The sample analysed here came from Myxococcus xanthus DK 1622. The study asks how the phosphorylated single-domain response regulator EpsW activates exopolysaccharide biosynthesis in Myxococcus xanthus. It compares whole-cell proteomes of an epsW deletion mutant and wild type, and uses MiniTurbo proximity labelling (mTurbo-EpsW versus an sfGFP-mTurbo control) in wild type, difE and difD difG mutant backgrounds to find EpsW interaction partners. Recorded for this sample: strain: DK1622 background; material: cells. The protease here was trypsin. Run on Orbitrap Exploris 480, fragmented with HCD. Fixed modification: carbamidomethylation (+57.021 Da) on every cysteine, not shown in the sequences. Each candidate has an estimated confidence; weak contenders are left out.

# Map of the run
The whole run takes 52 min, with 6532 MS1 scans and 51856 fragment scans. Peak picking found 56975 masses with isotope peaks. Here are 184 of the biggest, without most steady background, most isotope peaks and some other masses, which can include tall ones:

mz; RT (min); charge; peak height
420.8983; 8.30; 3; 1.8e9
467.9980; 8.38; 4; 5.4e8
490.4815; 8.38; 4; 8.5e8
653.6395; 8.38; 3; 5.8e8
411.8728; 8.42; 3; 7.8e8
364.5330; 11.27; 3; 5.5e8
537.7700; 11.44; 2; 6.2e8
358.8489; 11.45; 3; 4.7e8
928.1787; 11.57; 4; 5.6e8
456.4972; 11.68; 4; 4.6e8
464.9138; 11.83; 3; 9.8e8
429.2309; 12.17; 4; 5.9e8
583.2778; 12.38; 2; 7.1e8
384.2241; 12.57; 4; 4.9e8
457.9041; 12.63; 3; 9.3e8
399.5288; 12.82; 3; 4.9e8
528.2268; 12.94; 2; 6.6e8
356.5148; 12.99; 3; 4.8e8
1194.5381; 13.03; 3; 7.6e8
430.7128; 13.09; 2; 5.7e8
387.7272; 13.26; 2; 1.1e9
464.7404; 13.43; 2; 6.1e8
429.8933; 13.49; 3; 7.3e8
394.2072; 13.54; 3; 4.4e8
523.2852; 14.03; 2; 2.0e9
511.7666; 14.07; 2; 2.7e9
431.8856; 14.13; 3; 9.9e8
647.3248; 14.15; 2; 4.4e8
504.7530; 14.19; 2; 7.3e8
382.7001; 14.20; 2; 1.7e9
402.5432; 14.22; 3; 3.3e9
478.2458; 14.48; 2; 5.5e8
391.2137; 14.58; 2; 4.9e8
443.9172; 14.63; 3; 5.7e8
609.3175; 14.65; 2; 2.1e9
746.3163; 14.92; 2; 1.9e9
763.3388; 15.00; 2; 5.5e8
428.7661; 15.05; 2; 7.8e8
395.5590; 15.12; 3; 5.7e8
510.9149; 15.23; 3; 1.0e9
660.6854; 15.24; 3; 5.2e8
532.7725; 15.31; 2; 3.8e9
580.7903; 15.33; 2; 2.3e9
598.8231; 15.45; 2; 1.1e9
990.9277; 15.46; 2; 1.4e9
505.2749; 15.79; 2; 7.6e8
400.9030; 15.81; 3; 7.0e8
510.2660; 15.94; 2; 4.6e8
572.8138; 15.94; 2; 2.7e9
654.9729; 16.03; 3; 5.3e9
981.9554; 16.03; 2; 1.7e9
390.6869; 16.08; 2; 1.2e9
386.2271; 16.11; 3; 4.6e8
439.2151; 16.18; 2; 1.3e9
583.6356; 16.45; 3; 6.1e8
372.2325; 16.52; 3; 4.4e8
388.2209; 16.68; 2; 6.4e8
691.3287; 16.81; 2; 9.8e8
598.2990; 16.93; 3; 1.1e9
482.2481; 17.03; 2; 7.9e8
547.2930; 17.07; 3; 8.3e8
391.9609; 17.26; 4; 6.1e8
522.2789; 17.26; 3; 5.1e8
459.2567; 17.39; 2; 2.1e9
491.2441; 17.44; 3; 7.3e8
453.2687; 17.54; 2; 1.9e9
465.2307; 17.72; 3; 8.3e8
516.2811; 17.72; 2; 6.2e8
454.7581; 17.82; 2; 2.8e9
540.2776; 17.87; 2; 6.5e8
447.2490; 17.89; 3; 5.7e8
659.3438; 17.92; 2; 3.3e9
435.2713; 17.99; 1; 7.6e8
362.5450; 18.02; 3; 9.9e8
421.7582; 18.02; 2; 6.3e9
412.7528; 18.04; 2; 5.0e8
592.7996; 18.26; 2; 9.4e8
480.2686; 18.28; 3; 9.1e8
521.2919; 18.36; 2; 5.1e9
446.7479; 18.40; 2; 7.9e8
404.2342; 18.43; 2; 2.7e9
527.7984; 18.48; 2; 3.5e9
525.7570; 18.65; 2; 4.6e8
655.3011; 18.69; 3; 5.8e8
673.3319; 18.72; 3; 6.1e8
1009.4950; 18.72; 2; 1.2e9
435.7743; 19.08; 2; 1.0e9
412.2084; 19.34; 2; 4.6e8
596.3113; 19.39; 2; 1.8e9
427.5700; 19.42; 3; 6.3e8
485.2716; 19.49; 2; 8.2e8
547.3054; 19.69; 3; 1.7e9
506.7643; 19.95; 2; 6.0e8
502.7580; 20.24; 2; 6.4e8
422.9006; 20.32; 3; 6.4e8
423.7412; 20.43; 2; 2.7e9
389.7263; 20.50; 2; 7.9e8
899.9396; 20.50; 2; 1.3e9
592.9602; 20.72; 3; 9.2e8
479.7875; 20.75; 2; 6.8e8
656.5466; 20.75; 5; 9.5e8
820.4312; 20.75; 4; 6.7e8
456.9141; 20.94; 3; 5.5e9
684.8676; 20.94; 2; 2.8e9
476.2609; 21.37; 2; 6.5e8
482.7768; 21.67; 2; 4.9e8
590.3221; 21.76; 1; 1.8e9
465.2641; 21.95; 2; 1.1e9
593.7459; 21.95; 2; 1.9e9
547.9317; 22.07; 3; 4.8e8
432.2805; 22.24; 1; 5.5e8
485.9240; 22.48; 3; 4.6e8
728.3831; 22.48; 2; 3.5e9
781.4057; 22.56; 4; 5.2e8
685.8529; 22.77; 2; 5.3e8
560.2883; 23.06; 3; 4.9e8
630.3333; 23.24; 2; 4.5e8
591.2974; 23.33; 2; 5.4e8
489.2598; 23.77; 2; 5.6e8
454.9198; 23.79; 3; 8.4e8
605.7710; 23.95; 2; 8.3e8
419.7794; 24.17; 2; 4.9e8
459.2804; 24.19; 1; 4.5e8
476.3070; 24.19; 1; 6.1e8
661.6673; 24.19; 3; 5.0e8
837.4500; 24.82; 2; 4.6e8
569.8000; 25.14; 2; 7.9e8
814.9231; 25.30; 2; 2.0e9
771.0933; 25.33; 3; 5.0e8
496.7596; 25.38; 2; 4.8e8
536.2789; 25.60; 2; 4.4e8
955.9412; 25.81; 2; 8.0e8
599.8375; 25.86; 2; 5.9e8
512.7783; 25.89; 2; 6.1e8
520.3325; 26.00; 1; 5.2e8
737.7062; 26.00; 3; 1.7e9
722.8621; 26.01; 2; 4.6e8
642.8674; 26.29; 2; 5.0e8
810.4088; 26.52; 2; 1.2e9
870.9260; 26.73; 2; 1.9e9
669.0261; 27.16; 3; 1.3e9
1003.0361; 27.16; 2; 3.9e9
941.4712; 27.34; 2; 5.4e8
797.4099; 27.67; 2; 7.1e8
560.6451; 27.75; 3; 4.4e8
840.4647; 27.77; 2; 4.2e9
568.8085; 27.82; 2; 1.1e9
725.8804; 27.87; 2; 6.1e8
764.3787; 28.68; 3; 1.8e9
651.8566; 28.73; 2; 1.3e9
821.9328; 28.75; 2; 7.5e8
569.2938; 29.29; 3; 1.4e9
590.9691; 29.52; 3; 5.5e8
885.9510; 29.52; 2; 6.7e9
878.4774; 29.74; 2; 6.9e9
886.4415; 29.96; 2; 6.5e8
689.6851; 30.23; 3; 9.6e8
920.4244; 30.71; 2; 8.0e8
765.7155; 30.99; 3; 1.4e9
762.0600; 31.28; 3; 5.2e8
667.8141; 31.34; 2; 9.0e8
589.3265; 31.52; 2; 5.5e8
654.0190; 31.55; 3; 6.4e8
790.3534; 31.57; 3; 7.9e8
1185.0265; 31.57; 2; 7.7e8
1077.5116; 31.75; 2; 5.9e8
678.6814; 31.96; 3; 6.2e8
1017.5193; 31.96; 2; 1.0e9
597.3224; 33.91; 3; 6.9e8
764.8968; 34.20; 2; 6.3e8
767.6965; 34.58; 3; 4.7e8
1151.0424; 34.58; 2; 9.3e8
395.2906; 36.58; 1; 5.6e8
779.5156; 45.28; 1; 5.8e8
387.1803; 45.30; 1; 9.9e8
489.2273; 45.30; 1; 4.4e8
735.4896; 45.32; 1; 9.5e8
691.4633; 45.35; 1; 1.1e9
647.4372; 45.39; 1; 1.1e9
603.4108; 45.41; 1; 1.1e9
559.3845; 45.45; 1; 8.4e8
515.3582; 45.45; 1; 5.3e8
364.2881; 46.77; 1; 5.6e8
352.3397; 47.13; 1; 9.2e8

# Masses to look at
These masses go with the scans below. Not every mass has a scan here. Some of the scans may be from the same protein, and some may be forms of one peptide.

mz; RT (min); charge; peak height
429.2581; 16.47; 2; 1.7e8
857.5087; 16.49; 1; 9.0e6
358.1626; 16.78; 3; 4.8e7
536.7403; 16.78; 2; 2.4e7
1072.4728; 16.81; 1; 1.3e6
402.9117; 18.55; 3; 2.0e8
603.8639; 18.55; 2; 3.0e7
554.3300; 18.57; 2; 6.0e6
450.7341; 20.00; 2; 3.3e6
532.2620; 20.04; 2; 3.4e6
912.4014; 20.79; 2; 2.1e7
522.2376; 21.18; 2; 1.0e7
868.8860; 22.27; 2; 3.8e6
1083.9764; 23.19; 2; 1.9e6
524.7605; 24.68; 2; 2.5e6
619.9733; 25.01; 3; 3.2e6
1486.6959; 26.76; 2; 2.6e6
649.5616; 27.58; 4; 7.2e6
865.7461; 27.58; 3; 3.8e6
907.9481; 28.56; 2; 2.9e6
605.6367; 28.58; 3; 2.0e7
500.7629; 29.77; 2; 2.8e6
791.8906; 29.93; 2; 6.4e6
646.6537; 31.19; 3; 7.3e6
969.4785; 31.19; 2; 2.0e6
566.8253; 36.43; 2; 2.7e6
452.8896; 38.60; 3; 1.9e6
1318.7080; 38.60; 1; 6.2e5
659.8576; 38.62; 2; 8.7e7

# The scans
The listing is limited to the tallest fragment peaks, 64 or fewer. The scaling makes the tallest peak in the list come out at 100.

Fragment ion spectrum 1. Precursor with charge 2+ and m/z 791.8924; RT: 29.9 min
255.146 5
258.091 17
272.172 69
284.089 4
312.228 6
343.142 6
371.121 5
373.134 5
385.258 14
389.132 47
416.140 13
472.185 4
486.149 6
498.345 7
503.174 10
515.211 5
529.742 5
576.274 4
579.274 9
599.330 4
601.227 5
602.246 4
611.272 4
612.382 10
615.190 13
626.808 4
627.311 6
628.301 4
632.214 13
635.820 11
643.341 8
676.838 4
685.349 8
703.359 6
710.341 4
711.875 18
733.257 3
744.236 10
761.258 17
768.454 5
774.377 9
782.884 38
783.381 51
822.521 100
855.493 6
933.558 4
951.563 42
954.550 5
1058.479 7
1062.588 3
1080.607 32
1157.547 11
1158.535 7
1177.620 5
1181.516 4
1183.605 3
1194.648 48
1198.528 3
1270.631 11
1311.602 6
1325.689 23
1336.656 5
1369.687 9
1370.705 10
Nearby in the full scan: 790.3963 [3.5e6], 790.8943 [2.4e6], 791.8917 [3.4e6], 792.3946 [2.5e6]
Best hit: CPMNEEPLNLIPR (99%)
From: PrkA protein (prkA, Q1D060)
Labelled peaks: 255.146 y2-NH3, 258.091 b2, 272.172 y2, 343.142 int PMN, 371.121 b3-H2O, 373.134 int NEE, 385.258 y3, 389.132 b3, 472.185 int PMNE, 486.149 b4-NH3, 498.345 y4, 503.174 b4, 601.227 int PMNEE, 612.382 y5, 615.190 b5-NH3, 632.214 b5, 703.359 y12-NH3^2+, 711.875 y12^2+, 744.236 b6-NH3, 761.258 b6, 782.884 precursor-H2O^2+, 783.381 precursor-NH3^2+, 822.521 y7, 933.558 y8-H2O, 951.563 y8, 1062.588 y9-H2O, 1080.607 y9, 1177.620 y10-NH3, 1194.648 y10, 1198.528 b10, 1311.602 b11, 1325.689 y11

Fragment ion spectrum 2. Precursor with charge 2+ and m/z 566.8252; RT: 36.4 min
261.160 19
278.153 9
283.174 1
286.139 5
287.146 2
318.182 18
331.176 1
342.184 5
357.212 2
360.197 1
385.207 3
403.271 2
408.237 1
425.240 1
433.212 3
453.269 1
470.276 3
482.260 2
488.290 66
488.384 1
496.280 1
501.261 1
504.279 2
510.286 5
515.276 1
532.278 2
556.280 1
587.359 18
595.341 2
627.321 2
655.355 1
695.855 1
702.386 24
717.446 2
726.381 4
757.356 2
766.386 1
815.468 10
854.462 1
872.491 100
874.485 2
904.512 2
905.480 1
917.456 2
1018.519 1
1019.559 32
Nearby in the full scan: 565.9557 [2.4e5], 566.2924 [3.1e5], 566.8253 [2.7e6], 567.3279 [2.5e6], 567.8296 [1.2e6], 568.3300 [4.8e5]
Best hit: IFGLDVPLMK (99%)
From: PrkA protein (prkA, Q1D060)
Labelled peaks: 261.160 b2, 278.153 y2, 286.139 int GLD, 318.182 b3, 342.184 int PLM, 385.207 int GLDV, 408.237 y7^2+, 425.240 int LDVP, 470.276 y4-H2O, 488.290 y4, 510.286 y9^2+, 587.359 y5, 702.386 y6, 815.468 y7, 872.491 y8, 1019.559 y9

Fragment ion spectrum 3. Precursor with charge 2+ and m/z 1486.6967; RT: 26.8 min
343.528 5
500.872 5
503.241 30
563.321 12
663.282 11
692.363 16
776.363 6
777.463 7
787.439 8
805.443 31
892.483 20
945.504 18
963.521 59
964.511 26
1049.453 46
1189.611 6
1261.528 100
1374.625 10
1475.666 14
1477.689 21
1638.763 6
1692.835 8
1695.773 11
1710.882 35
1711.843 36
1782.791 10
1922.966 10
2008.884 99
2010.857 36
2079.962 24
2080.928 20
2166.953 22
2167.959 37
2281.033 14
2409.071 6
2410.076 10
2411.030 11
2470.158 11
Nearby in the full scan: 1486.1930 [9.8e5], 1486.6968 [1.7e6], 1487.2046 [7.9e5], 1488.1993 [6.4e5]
Best hit: SKIYAELSAPESGYTIPDGSELCPACR with an M+1 precursor (99%)
From: PrkA protein (prkA, Q1D060)
Labelled peaks: 503.241 y4, 563.321 b5, 663.282 y5, 692.363 b6, 776.363 y6, 787.439 b7-H2O, 805.443 b7, 892.483 b8, 945.504 b9-H2O, 963.521 b9, 1049.453 y9, 1189.611 b11, 1261.528 y11, 1374.625 y12, 1475.666 y13, 1477.689 precursor-NH3^2+, 1692.835 b16-H2O, 1695.773 y15, 1710.882 b16, 1782.791 y16, 1922.966 b18, 2008.884 y18, 2166.953 y20, 2167.959 y20 isotope, 2409.071 y22, 2410.076 y22 isotope

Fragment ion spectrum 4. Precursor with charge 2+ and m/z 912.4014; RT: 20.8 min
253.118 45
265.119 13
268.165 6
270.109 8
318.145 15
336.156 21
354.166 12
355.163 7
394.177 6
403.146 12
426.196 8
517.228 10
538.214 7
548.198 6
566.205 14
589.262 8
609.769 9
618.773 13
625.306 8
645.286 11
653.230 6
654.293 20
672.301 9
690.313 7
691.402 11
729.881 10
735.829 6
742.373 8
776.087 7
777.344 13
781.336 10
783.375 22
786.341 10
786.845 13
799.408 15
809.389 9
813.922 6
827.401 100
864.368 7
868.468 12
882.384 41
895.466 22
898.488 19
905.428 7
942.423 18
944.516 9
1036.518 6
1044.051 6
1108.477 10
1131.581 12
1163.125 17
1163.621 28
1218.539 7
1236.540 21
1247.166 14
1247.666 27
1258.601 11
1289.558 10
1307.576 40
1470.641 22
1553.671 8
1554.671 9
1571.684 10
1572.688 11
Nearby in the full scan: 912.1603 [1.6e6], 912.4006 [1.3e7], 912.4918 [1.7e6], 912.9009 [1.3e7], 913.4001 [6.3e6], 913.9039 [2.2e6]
Best hit: GTEDYSKTPEGAAYTFS (99%)
From: PrkA protein (prkA, Q1D060)
Labelled peaks: 253.118 y2, 265.119 int YT, 270.109 b3-H2O, 336.156 y3-H2O, 354.166 y3, 355.163 int PEGA, 403.146 b4, 426.196 int PEGAA, 517.228 y4, 538.214 a5, 548.198 b5-H2O, 566.205 b5, 589.262 int PEGAAY, 609.769 b12-H2O^2+, 618.773 b12^2+, 645.286 b13-H2O^2+, 654.293 b13^2+, 735.829 b14^2+, 777.344 b15-H2O^2+, 781.336 b7, 786.341 b15^2+, 786.845 b15^2+ isotope, 864.368 b8-H2O, 882.384 b8, 942.423 y9, 1108.477 b10, 1218.539 b12-H2O, 1236.540 b12, 1258.601 y12, 1289.558 b13-H2O, 1307.576 b13, 1470.641 b14, 1553.671 b15-H2O, 1554.671 b15-NH3, 1571.684 b15, 1572.688 b15 isotope

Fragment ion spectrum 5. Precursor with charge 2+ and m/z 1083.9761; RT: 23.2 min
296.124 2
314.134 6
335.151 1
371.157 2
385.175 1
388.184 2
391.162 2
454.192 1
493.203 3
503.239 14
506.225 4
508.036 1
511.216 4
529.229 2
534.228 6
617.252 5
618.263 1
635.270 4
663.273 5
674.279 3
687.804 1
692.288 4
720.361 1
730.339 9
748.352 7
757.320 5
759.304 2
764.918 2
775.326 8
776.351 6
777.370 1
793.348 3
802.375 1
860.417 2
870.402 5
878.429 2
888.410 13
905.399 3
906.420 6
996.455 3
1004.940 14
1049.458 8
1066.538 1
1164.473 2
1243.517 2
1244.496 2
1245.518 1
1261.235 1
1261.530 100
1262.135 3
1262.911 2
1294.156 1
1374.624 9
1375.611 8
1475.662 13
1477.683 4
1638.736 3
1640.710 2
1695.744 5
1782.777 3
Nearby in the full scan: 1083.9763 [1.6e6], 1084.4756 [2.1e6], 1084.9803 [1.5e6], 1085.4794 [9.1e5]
Best hit: SAPESGYTIPDGSELCPACR (99%)
From: PrkA protein (prkA, Q1D060)
Labelled peaks: 296.124 int PES-H2O, 314.134 int PES, 335.151 y2, 371.157 int PESG, 385.175 b4, 454.192 b5-H2O, 503.239 y4, 511.216 b6-H2O, 529.229 b6, 635.270 int PESGYT, 663.273 y5, 674.279 b7-H2O, 687.804 y12^2+, 692.288 b7, 775.326 b8-H2O, 776.351 y6, 793.348 b8, 878.429 a9, 888.410 b9-H2O, 905.399 y7, 906.420 b9, 1004.940 y18^2+, 1049.458 y9, 1164.473 y10, 1243.517 y11-H2O, 1244.496 y11-NH3, 1261.530 y11, 1374.624 y12, 1475.662 y13, 1638.736 y14, 1695.744 y15, 1782.777 y16

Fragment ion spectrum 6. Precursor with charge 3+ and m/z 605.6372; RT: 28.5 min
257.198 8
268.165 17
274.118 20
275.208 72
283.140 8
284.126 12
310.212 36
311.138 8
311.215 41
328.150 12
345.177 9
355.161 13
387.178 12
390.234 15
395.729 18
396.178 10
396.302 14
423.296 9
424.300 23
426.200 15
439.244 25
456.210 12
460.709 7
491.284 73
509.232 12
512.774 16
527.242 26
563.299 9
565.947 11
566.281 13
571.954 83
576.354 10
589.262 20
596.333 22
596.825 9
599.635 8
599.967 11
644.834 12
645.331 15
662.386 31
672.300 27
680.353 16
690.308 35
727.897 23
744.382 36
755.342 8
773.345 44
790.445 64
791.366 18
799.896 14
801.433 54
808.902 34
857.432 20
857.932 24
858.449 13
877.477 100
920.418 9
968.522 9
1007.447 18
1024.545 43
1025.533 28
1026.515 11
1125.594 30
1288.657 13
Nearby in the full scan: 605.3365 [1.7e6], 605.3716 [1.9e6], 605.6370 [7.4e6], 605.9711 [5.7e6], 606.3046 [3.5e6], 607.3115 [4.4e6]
Best hit: TPEGAAYTFSWLTDKK (99%)
From: PrkA protein (prkA, Q1D060)
Labelled peaks: 257.198 y2-H2O, 274.118 int SW, 275.208 y2, 284.126 int PEG, 328.150 b3, 345.177 int TDK, 355.161 int PEGA, 390.234 y3, 395.729 y6^2+, 426.200 int PEGAA, 439.244 y7^2+, 456.210 b5, 491.284 y4, 509.232 b6-H2O, 512.774 y8^2+, 527.242 b6, 563.299 y9^2+, 571.954 y15^3+, 589.262 int PEGAAY, 599.635 precursor-H2O^3+, 599.967 precursor-NH3^3+, 644.834 y10^2+, 645.331 y10^2+ isotope, 672.300 b7-H2O, 680.353 y11^2+, 690.308 b7, 744.382 y13^2+, 773.345 b8-H2O, 790.445 y6, 791.366 b8, 799.896 y14-H2O^2+, 808.902 y14^2+, 857.432 y15^2+, 857.932 y15^2+ isotope, 877.477 y7, 920.418 b9-H2O, 1007.447 b10-H2O, 1024.545 y8, 1125.594 y9, 1288.657 y10

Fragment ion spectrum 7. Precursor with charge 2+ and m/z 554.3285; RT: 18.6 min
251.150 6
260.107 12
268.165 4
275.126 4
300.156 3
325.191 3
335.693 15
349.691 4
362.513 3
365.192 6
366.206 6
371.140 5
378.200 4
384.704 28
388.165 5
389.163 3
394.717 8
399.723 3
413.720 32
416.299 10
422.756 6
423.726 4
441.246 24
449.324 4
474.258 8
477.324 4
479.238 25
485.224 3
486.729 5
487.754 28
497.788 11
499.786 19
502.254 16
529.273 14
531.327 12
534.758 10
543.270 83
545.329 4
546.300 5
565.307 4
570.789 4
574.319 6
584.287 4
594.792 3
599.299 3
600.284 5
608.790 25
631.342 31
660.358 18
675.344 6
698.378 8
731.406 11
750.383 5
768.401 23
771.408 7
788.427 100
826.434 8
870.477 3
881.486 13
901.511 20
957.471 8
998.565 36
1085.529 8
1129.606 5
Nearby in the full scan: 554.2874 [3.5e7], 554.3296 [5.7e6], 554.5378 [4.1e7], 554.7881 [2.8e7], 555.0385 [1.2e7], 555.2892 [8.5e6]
Best hit: ILLHGPVGSSK (99%)
From: PrkA protein (prkA, Q1D060)
Labelled peaks: 378.200 y4, 384.704 y8^2+, 441.246 y9^2+, 449.324 a4, 477.324 b4, 497.788 y10^2+, 545.329 precursor-H2O^2+, 574.319 y6, 631.342 y7, 750.383 y8-H2O, 768.401 y8, 881.486 y9

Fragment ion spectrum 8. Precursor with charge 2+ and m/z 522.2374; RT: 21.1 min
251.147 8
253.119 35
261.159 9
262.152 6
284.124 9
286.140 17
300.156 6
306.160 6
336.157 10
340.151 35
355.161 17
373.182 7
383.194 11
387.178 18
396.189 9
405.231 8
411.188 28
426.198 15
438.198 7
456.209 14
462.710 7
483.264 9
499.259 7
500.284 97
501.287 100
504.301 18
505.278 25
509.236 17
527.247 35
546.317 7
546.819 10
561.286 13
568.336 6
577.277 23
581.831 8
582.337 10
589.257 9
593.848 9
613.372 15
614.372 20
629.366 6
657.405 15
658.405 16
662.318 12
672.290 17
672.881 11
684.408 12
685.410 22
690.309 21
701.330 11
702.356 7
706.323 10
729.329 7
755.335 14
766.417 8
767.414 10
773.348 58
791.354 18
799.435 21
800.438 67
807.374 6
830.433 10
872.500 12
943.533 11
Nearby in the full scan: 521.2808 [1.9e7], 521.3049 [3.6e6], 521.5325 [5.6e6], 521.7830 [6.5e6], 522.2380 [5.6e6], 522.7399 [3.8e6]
Relative to scan 6, this peptide measures about 771.43 Da lighter. Recurring here: that scan's b5, b6, b7 and b8. Shifted by that mass: scan 6's y8 to 253.119 (y2 here).
Best hit: TPEGAAYTFS (75%)
From: PrkA protein (prkA, Q1D060), if the peptide is right
Labelled peaks: 253.119 y2, 284.124 int PEG, 300.156 a3, 336.157 y3-H2O, 355.161 int PEGA, 426.198 int PEGAA, 438.198 b5-H2O, 456.209 b5, 509.236 b6-H2O, 527.247 b6, 589.257 int PEGAAY, 662.318 a7, 690.309 b7, 773.348 b8-H2O, 791.354 b8

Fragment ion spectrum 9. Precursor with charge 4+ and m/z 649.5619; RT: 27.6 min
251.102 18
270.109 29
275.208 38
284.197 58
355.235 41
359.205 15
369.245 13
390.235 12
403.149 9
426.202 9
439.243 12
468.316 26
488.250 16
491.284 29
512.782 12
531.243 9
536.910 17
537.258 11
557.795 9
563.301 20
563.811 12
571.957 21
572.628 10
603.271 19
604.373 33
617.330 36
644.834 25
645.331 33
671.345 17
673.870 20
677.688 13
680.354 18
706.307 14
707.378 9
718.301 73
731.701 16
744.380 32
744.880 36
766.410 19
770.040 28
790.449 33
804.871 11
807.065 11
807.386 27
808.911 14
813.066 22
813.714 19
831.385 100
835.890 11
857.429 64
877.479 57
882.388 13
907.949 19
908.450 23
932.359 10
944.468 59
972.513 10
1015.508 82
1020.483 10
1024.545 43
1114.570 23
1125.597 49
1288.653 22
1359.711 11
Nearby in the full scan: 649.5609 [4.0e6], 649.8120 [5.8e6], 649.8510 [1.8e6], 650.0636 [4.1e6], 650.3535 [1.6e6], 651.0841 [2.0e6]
Relative to scan 4, the neutral mass is about 771.43 Da heavier. Shared peaks include that scan's b4 and b8. Shifted by that mass: scan 4's y2 to 1024.545 (y8 here), y3 to 1125.597 (y9 here), y4 to 1288.653 (y10 here).
Best hit: GTEDYSKTPEGAAYTFSWLTDKK (99%)
From: PrkA protein (prkA, Q1D060)
Labelled peaks: 251.102 int YS, 270.109 b3-H2O, 275.208 y2, 390.235 y3, 403.149 b4, 426.202 int PEGAA, 439.243 y7^2+, 488.250 int SWLT, 491.284 y4, 512.782 y8^2+, 563.301 y9^2+, 571.957 y15^3+, 604.373 y5, 644.834 y10^2+, 645.331 y10^2+ isotope, 671.345 y11-H2O^2+, 680.354 y11^2+, 731.701 y19^3+, 744.380 y13^2+, 744.880 y13^2+ isotope, 770.040 y20^3+, 790.449 y6, 808.911 y14^2+, 813.066 y21^3+, 857.429 y15^2+, 877.479 y7, 882.388 b8, 907.949 y16^2+, 908.450 y16^2+ isotope, 1015.508 y18^2+, 1024.545 y8, 1125.597 y9, 1288.653 y10, 1359.711 y11

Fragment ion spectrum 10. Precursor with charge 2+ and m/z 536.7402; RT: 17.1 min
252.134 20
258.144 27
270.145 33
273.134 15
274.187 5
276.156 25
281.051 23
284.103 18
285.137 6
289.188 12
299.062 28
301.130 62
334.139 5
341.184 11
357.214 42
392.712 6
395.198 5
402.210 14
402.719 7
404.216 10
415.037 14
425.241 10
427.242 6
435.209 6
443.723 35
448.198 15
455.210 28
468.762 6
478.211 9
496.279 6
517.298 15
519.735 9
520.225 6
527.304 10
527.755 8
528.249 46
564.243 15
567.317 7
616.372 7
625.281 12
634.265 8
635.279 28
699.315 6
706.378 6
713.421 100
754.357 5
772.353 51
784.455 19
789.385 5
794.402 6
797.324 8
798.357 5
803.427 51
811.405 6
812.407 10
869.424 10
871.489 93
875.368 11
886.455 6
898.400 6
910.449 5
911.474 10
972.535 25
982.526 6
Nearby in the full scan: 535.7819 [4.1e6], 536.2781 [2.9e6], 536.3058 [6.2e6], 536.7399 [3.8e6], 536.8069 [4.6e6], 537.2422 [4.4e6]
Best hit: YHFFSDEK (99%)
From: PrkA protein (prkA, Q1D060)
Labelled peaks: 258.144 y2-H2O, 273.134 a2, 276.156 y2, 301.130 b2, 448.198 b3, 455.210 y7^2+, 478.211 y4, 625.281 y5, 772.353 y6, 797.324 b6
Further peaks fit a co-eluting peptide: VTSAPVLDAAK [z=2] - 289.188 y3, 404.216 y4, 517.298 y5, 713.421 y7, 784.455 y8, 871.489 y9, 972.535 y10

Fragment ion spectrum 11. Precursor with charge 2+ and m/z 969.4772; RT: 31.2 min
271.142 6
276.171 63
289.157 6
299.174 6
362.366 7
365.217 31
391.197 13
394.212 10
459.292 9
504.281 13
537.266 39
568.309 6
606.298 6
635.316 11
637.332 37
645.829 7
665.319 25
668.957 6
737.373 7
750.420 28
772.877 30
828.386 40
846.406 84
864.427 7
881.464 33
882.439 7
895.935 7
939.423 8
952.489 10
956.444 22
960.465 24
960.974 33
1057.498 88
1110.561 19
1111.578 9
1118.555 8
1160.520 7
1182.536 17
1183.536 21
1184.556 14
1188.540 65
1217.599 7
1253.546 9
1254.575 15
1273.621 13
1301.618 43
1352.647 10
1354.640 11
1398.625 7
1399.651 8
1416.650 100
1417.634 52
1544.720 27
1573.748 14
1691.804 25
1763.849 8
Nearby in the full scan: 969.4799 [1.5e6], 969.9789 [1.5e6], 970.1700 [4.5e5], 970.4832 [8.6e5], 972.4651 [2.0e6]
Best hit: FVFKDLMTQYQGDFAK (99%)
From: PrkA protein (prkA, Q1D060)
Labelled peaks: 276.171 int FK, 365.217 y3, 391.197 int FKD, 394.212 b3, 504.281 int FKDL, 537.266 y5, 637.332 b5, 665.319 y6, 750.420 b6, 772.877 y13^2+, 828.386 y7, 846.406 y14^2+, 864.427 b7-NH3, 881.464 b7, 895.935 y15^2+, 939.423 y8-NH3, 956.444 y8, 960.465 precursor-H2O^2+, 960.974 precursor-NH3^2+, 1057.498 y9, 1110.561 b9, 1188.540 y10, 1273.621 b10, 1301.618 y11, 1398.625 y12-H2O, 1416.650 y12, 1544.720 y13, 1573.748 b13, 1691.804 y14

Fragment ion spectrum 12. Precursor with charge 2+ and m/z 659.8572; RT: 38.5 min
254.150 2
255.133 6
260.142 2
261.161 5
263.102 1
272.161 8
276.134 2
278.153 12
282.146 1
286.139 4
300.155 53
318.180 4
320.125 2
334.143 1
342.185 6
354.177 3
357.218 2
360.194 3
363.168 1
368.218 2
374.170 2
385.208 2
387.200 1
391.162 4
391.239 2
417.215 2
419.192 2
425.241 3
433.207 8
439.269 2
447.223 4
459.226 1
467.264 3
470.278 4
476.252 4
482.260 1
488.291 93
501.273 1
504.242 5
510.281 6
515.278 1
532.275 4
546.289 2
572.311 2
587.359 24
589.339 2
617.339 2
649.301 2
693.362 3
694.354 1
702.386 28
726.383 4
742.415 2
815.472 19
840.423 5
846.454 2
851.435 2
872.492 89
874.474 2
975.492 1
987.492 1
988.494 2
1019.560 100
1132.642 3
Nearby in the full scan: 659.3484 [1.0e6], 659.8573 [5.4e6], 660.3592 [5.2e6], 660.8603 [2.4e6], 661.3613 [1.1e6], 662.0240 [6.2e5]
Relative to scan 2, the neutral mass is about 186.06 Da heavier. Shared peaks include that scan's y2, y4, y5, y6, y7, y8, y9 and y9^2+. Moved by the same mass: that scan's b2 to 447.223 (b4 here), b3 to 504.242 (b5 here).
Best hit: DAIFGLDVPLMK (99%)
From: PrkA protein (prkA, Q1D060)
Labelled peaks: 260.142 y2-H2O, 261.161 int IF, 272.161 a3, 278.153 y2, 282.146 b3-H2O, 286.139 int GLD, 300.155 b3, 318.180 int IFG, 342.185 int PLM, 385.208 int GLDV, 391.239 y3, 425.241 int LDVP, 433.207 int FGLD, 447.223 b4, 470.278 y4-H2O, 476.252 a5, 488.291 y4, 501.273 y9-H2O^2+, 504.242 b5, 510.281 y9^2+, 587.359 y5, 702.386 y6, 815.472 y7, 872.492 y8, 1019.560 y9, 1132.642 y10

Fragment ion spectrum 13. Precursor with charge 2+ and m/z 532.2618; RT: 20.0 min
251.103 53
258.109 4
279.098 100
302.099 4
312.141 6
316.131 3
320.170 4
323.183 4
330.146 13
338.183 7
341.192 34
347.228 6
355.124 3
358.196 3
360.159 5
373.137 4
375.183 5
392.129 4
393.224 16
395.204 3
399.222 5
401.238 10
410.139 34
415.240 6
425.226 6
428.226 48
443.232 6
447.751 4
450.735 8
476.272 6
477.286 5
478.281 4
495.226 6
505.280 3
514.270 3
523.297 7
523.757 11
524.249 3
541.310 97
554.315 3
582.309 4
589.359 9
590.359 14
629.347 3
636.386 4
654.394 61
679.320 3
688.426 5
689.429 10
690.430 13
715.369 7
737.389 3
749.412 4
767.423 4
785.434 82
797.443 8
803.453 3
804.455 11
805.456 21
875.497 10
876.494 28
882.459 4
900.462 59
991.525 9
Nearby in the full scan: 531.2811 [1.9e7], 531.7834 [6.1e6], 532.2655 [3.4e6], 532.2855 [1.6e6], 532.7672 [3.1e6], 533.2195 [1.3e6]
Best hit: YDMILSHGK (90%)
From: PrkA protein (prkA, Q1D060)
Labelled peaks: 251.103 a2, 279.098 b2, 320.170 int LSH-H2O, 323.183 y3-H2O, 338.183 int LSH, 341.192 y3, 360.159 int DMI, 392.129 b3-H2O, 393.224 y7^2+, 395.204 int LSHG, 410.139 b3, 428.226 y4, 450.735 y8^2+, 523.297 y5-H2O, 523.757 precursor-NH3^2+, 541.310 y5, 636.386 y6-H2O, 654.394 y6, 767.423 y7-H2O, 785.434 y7, 882.459 y8-H2O, 900.462 y8

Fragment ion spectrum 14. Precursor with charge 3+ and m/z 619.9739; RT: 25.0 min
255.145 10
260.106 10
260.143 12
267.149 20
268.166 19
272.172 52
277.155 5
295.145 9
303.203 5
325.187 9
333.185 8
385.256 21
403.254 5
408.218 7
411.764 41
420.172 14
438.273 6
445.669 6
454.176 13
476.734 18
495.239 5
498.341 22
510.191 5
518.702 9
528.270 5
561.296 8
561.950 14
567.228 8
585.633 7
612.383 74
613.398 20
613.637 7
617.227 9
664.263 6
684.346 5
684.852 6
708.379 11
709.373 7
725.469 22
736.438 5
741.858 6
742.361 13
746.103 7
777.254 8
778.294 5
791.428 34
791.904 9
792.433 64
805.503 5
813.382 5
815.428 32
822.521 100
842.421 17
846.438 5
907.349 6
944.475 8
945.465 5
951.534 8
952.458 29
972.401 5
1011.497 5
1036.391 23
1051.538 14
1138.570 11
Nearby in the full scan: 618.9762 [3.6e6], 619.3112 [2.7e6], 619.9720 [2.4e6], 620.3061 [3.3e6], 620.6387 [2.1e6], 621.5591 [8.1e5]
Relative to scan 1, this peptide measures about 275.13 Da heavier. Recurring here: scan 1's y2, y3, y4, y5 and y7. Shifted by that mass: scan 1's b3 to 664.263 (b5 here), b5 to 907.349 (b7 here), b6 to 1036.391 (b8 here).
Best hit: MKCPM[Oxidation]NEEPLNLIPR (98%)
From: PrkA protein (prkA, Q1D060)
Labelled peaks: 255.145 y2-NH3, 260.143 b2, 272.172 y2, 325.187 int PLN, 385.256 y3, 403.254 y7-NH3^2+, 411.764 y7^2+, 420.172 b3, 438.273 int PLNL, 445.669 b7-NH3^2+, 454.176 b7^2+, 498.341 y4, 510.191 b8-NH3^2+, 518.702 b8^2+, 567.228 b9^2+, 612.383 y5, 617.227 int PM[Oxidation]NEE, 664.263 b5, 725.469 y6, 822.521 y7, 907.349 b7, 1036.391 b8

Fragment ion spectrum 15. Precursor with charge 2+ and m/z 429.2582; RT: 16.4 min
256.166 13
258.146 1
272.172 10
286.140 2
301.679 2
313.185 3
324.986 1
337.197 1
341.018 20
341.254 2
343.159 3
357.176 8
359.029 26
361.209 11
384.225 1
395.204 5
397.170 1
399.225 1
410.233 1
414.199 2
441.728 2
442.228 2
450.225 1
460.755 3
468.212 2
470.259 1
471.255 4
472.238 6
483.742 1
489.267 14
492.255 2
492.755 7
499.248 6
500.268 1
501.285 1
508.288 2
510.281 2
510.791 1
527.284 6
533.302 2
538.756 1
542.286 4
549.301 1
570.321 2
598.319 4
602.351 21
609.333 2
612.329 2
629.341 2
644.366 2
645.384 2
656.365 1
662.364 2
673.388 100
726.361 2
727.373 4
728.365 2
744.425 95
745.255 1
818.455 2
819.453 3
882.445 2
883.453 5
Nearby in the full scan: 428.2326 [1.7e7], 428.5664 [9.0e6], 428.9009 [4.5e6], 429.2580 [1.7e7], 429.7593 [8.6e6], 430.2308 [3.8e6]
Best hit: IAALQDVK (99%)
From: PrkA protein (prkA, Q1D060)
Labelled peaks: 256.166 b3, 301.679 y5^2+, 313.185 int ALQ, 337.197 y6^2+, 343.159 int QDV, 357.176 int LQD, 361.209 y3, 384.225 int AALQ, 471.255 y4-H2O, 472.238 y4-NH3, 489.267 y4, 602.351 y5, 656.365 y6-NH3, 673.388 y6, 744.425 y7

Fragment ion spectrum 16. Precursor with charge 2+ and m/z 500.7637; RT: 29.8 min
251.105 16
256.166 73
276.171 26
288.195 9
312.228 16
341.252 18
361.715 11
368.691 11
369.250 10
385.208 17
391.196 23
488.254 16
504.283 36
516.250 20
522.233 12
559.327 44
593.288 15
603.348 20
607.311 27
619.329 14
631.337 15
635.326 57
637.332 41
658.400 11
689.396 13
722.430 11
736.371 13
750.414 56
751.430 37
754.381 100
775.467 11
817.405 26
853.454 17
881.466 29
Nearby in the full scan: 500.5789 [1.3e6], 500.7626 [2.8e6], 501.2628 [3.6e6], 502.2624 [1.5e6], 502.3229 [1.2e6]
Against scan 11, the neutral mass is about 937.43 Da lighter. The peaks in common include that scan's b5, b6 and b7. Moved by the same mass: that scan's y14 to 754.381 (y6 here).
Best hit: FVFKDLMT (99%)
From: PrkA protein (prkA, Q1D060)
Labelled peaks: 251.105 y2, 368.691 y6-H2O^2+, 391.196 int FKD, 488.254 int KDLM, 504.283 int FKDL, 607.311 y5, 619.329 b5-H2O, 637.332 b5, 736.371 y6-H2O, 750.414 b6, 754.381 y6, 853.454 y7, 881.466 b7

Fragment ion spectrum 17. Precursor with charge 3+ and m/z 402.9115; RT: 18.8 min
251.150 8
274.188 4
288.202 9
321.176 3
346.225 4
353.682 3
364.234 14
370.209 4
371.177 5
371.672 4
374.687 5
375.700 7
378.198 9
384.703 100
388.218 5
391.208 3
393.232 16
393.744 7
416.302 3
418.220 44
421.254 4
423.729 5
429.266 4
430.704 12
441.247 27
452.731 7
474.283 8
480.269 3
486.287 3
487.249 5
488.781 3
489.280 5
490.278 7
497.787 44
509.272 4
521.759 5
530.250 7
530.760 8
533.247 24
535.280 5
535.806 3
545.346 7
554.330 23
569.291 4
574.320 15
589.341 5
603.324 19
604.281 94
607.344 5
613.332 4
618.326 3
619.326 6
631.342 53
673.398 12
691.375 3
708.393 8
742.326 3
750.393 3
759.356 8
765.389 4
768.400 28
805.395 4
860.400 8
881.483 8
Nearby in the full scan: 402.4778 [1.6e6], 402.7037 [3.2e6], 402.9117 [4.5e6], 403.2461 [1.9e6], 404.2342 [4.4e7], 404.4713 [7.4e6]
Against scan 7, the neutral mass is about 99.07 Da heavier. The two peak together, so the shorter may have broken off the longer in the ion source. Recurring here: that scan's y4, y6, y7, y8, y8^2+, y9, y9^2+ and y10^2+.
Best hit: VILLHGPVGSSK (99%)
From: PrkA protein (prkA, Q1D060)
Labelled peaks: 251.150 int LH, 321.176 y3, 364.234 int LLH, 375.700 y8-H2O^2+, 378.198 y4, 384.703 y8^2+, 391.208 int HGPV, 421.254 int LLHG, 441.247 y9^2+, 488.781 y10-H2O^2+, 497.787 y10^2+, 554.330 y11^2+, 574.320 y6, 613.332 y7-H2O, 631.342 y7, 750.393 y8-H2O, 768.400 y8, 881.483 y9

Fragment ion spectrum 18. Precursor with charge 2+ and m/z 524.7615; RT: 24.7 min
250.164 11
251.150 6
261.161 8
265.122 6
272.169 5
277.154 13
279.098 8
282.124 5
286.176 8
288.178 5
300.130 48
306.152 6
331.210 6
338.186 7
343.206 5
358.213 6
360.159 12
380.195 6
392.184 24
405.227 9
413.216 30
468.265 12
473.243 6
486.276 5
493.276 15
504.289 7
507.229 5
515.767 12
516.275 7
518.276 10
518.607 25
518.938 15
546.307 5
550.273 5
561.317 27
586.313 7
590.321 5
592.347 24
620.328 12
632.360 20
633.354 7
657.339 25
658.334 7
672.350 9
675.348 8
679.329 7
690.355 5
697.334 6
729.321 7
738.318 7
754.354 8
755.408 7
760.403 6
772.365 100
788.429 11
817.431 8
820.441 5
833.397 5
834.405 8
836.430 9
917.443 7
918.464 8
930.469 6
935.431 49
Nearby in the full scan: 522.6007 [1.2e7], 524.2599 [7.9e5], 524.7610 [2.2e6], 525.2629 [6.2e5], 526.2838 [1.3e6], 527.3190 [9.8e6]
Best hit: IYDMILSHG (99%)
From: PrkA protein (prkA, Q1D060)
Labelled peaks: 277.154 b2, 282.124 y3-H2O, 300.130 y3, 358.213 int MIL, 360.159 int DMI, 392.184 b3, 413.216 y4, 473.243 int DMIL, 657.339 y6, 754.354 y7-H2O, 772.365 y7, 836.430 b7, 935.431 y8

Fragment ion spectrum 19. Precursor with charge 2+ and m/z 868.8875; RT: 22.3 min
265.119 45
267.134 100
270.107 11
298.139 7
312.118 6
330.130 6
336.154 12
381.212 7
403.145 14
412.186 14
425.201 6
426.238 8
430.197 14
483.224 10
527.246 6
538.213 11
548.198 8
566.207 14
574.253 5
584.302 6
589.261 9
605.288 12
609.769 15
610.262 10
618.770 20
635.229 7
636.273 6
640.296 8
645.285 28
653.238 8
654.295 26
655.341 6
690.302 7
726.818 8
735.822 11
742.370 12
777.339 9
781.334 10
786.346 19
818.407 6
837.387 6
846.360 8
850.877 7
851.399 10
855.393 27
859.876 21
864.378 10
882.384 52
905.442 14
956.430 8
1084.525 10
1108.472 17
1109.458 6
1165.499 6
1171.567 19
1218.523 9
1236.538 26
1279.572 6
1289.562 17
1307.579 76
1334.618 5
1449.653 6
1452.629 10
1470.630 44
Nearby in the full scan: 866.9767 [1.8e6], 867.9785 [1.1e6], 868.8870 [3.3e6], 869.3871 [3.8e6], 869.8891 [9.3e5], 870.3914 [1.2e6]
Compared with scan 4, this peptide measures about 87.03 Da lighter. Recurring here: scan 4's b10, b12, b12^2+, b13, b13^2+, b14, b14^2+ and b15^2+. Shifted by that mass: that scan's y3 to 267.134 (y2 here), y4 to 430.197 (y3 here), y9 to 855.393 (y8 here), y12 to 1171.567 (y11 here).
Best hit: GTEDYSKTPEGAAYTF (99%)
From: PrkA protein (prkA, Q1D060)
Labelled peaks: 265.119 int YT, 267.134 y2, 270.107 b3-H2O, 336.154 int AYT, 403.145 b4, 412.186 y3-H2O, 430.197 y3, 483.224 y4-H2O, 538.213 a5, 548.198 b5-H2O, 566.207 b5, 574.253 b11-H2O^2+, 589.261 int PEGAAY, 609.769 b12-H2O^2+, 610.262 b12-NH3^2+, 618.770 b12^2+, 635.229 b6-H2O, 645.285 b13-H2O^2+, 653.238 b6, 654.295 b13^2+, 726.818 b14-H2O^2+, 735.822 b14^2+, 777.339 b15-H2O^2+, 781.334 b7, 786.346 b15^2+, 837.387 y8-H2O, 855.393 y8, 859.876 precursor-H2O^2+, 864.378 b8-H2O, 882.384 b8, 956.430 y9, 1084.525 y10, 1108.472 b10, 1165.499 b11, 1171.567 y11, 1218.523 b12-H2O, 1236.538 b12, 1279.572 a13, 1289.562 b13-H2O, 1307.579 b13, 1334.618 y12, 1449.653 y13, 1452.629 b14-H2O, 1470.630 b14

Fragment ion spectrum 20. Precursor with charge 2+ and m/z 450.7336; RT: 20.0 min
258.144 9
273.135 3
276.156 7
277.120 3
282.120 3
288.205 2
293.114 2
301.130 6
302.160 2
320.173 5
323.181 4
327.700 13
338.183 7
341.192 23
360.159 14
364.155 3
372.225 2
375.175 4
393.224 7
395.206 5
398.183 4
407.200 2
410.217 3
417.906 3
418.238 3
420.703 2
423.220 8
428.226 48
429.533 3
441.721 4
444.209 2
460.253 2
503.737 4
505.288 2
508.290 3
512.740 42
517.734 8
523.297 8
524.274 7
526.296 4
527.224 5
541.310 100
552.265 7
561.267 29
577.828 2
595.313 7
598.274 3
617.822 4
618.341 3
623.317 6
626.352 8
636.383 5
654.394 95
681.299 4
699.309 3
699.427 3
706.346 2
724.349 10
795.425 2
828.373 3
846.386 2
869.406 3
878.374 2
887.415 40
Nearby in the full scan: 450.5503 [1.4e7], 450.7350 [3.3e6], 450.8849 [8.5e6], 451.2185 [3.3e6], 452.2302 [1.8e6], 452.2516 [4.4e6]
Relative to scan 13, this peptide measures about 163.06 Da lighter. The peaks in common include scan 13's y3, y4, y5, y6 and y7^2+.
Best hit: DMILSHGK (99%)
From: PrkA protein (prkA, Q1D060)
Labelled peaks: 282.120 int SHG, 320.173 int LSH-H2O, 323.181 y3-H2O, 327.700 y6^2+, 338.183 int LSH, 341.192 y3, 360.159 b3, 393.224 y7^2+, 395.206 int LSHG, 410.217 y4-H2O, 428.226 y4, 523.297 y5-H2O, 541.310 y5, 636.383 y6-H2O, 654.394 y6

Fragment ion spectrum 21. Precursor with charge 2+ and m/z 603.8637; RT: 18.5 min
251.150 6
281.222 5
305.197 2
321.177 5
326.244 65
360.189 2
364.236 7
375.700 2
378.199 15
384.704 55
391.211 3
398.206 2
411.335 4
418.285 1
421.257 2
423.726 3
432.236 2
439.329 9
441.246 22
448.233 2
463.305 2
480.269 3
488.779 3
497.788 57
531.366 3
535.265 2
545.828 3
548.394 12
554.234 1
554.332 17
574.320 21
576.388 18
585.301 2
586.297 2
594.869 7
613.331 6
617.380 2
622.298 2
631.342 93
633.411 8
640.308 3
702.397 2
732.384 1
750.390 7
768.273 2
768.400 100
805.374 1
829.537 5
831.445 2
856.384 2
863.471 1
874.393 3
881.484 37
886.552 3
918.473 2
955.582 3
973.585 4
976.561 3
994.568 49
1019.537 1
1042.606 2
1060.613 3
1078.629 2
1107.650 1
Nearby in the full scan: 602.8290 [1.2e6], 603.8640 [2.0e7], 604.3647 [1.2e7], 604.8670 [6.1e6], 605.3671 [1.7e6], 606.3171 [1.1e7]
Same neutral mass as scan 17, at another charge and at about the same time. Shared peaks include scan 17's y6, y7, y8, y8^2+, y9, y9^2+, y10^2+ and y11^2+.
Best hit: VILLHGPVGSSK (99%)
From: PrkA protein (prkA, Q1D060)
Labelled peaks: 251.150 int LH, 321.177 y3, 326.244 b3, 360.189 y4-H2O, 364.236 int LLH, 375.700 y8-H2O^2+, 378.199 y4, 384.704 y8^2+, 391.211 int HGPV, 411.335 a4, 421.257 int LLHG, 432.236 y9-H2O^2+, 439.329 b4, 441.246 y9^2+, 488.779 y10-H2O^2+, 497.788 y10^2+, 548.394 a5, 554.332 y11^2+, 574.320 y6, 576.388 b5, 613.331 y7-H2O, 631.342 y7, 633.411 b6, 750.390 y8-H2O, 768.400 y8, 829.537 b8, 863.471 y9-H2O, 881.484 y9, 886.552 b9, 955.582 b10-H2O, 973.585 b10, 976.561 y10-H2O, 994.568 y10, 1042.606 b11-H2O, 1060.613 b11, 1107.650 y11

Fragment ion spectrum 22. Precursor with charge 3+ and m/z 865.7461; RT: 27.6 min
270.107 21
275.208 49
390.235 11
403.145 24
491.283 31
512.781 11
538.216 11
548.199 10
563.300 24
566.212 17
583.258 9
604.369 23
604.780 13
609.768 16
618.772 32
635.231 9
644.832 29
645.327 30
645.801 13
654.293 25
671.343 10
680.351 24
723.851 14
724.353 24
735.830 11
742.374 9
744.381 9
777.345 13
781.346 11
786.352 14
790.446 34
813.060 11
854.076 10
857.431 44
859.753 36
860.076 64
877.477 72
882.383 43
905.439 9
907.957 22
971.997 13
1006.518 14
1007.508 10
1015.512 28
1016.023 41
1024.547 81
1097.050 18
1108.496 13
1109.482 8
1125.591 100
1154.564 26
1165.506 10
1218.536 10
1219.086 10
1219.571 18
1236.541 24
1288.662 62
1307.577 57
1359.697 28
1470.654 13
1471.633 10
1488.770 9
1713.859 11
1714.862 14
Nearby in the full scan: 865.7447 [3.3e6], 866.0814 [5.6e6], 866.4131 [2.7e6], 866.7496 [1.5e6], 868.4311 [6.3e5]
Same neutral mass as scan 9, at another charge and at about the same time. Shared peaks include that scan's y10^2+, y11, y11^2+, y13^2+, y15^2+, y16^2+, y18^2+ and y21^3+.
Best hit: GTEDYSKTPEGAAYTFSWLTDKK (99%)
From: PrkA protein (prkA, Q1D060)
Labelled peaks: 270.107 b3-H2O, 275.208 y2, 390.235 y3, 403.145 b4, 491.283 y4, 512.781 y8^2+, 538.216 a5, 548.199 b5-H2O, 563.300 y9^2+, 566.212 b5, 583.258 b11^2+, 604.369 y5, 609.768 b12-H2O^2+, 618.772 b12^2+, 635.231 b6-H2O, 644.832 y10^2+, 654.293 b13^2+, 671.343 y11-H2O^2+, 680.351 y11^2+, 735.830 b14^2+, 744.381 y13^2+, 777.345 b15-H2O^2+, 781.346 b7, 786.352 b15^2+, 790.446 y6, 813.060 y21^3+, 857.431 y15^2+, 859.753 precursor-H2O^3+, 860.076 precursor-NH3^3+, 877.477 y7, 882.383 b8, 907.957 y16^2+, 971.997 y17^2+, 1007.508 y8-NH3, 1015.512 y18^2+, 1016.023 y18^2+ isotope, 1024.547 y8, 1097.050 y19^2+, 1108.496 b10, 1125.591 y9, 1154.564 y20^2+, 1165.506 b11, 1218.536 b12-H2O, 1219.086 y21^2+, 1236.541 b12, 1288.662 y10, 1307.577 b13, 1359.697 y11, 1470.654 b14, 1713.859 y15, 1714.862 y15 isotope

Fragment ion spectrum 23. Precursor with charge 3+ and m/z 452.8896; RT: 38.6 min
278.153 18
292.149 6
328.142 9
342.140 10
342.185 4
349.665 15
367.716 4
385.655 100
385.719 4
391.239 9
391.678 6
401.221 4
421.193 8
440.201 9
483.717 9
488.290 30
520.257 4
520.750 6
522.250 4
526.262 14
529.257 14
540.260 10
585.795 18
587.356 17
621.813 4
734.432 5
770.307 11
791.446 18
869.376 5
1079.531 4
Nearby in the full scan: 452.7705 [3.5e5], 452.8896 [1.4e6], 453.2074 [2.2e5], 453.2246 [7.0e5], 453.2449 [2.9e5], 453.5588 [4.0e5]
Against scan 12, this peptide measures about 37.95 Da heavier. Shared peaks include scan 12's y2, y3, y4 and y5. Shifted by that mass, divided by the ion's charge: that scan's y9^2+ to 529.257.
Best hit: DAIFGLDVPLMK with a calcium ion in place of two protons (+37.947 Da); the site is not settled (90%)
From: PrkA protein (prkA, Q1D060)
Labelled peaks: 278.153 y2, 342.185 int PLM, 391.239 y3, 488.290 y4, 520.257 y9-H2O^2+, 520.750 y9-NH3^2+, 529.257 y9^2+, 585.795 y10^2+, 587.356 y5, 770.307 b7, 869.376 b8

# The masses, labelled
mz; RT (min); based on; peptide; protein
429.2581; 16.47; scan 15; IAALQDVK; prkA
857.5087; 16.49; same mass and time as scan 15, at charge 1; IAALQDVK; prkA
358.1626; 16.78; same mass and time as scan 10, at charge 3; YHFFSDEK; prkA
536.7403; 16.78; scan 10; YHFFSDEK; prkA
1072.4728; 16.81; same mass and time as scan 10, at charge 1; YHFFSDEK; prkA
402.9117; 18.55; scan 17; VILLHGPVGSSK; prkA
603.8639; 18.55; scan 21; VILLHGPVGSSK; prkA
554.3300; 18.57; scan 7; ILLHGPVGSSK; prkA
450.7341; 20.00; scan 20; DMILSHGK; prkA
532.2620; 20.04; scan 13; YDMILSHGK; prkA
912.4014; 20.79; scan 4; GTEDYSKTPEGAAYTFS; prkA
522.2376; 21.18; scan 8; TPEGAAYTFS (uncertain); prkA, if the peptide is right
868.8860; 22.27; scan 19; GTEDYSKTPEGAAYTF; prkA
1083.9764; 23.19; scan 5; SAPESGYTIPDGSELCPACR; prkA
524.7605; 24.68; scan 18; IYDMILSHG; prkA
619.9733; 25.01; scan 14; MKCPM[Oxidation]NEEPLNLIPR; prkA
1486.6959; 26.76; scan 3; SKIYAELSAPESGYTIPDGSELCPACR with an M+1 precursor; prkA
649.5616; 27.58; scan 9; GTEDYSKTPEGAAYTFSWLTDKK; prkA
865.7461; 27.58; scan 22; GTEDYSKTPEGAAYTFSWLTDKK; prkA
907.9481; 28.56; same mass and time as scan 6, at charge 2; TPEGAAYTFSWLTDKK; prkA
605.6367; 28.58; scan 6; TPEGAAYTFSWLTDKK; prkA
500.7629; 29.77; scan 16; FVFKDLMT; prkA
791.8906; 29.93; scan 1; CPMNEEPLNLIPR; prkA
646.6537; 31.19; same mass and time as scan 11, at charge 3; FVFKDLMTQYQGDFAK; prkA
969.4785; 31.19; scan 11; FVFKDLMTQYQGDFAK; prkA
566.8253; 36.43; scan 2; IFGLDVPLMK; prkA
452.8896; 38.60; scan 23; DAIFGLDVPLMK and a calcium ion in place of two protons (+37.947 Da), position not fixed by the fragments; prkA
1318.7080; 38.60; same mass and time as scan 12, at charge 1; DAIFGLDVPLMK; prkA
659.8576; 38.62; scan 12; DAIFGLDVPLMK; prkA

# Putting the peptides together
- Scans 1, 2, 3, 4, 5, 6, 7, 9, 10, 11, 12, 13, 14, 15, 16, 17, 18, 19, 20, 21, 22 and 23: 19 peptides of PrkA protein (prkA, Q1D060). These scans cover residues 13-20, 52-61, 74-81, 86-97, 115-126, 136-158, 169-183 and 187-229 of its 687 residues. Scan 8 may belong here too.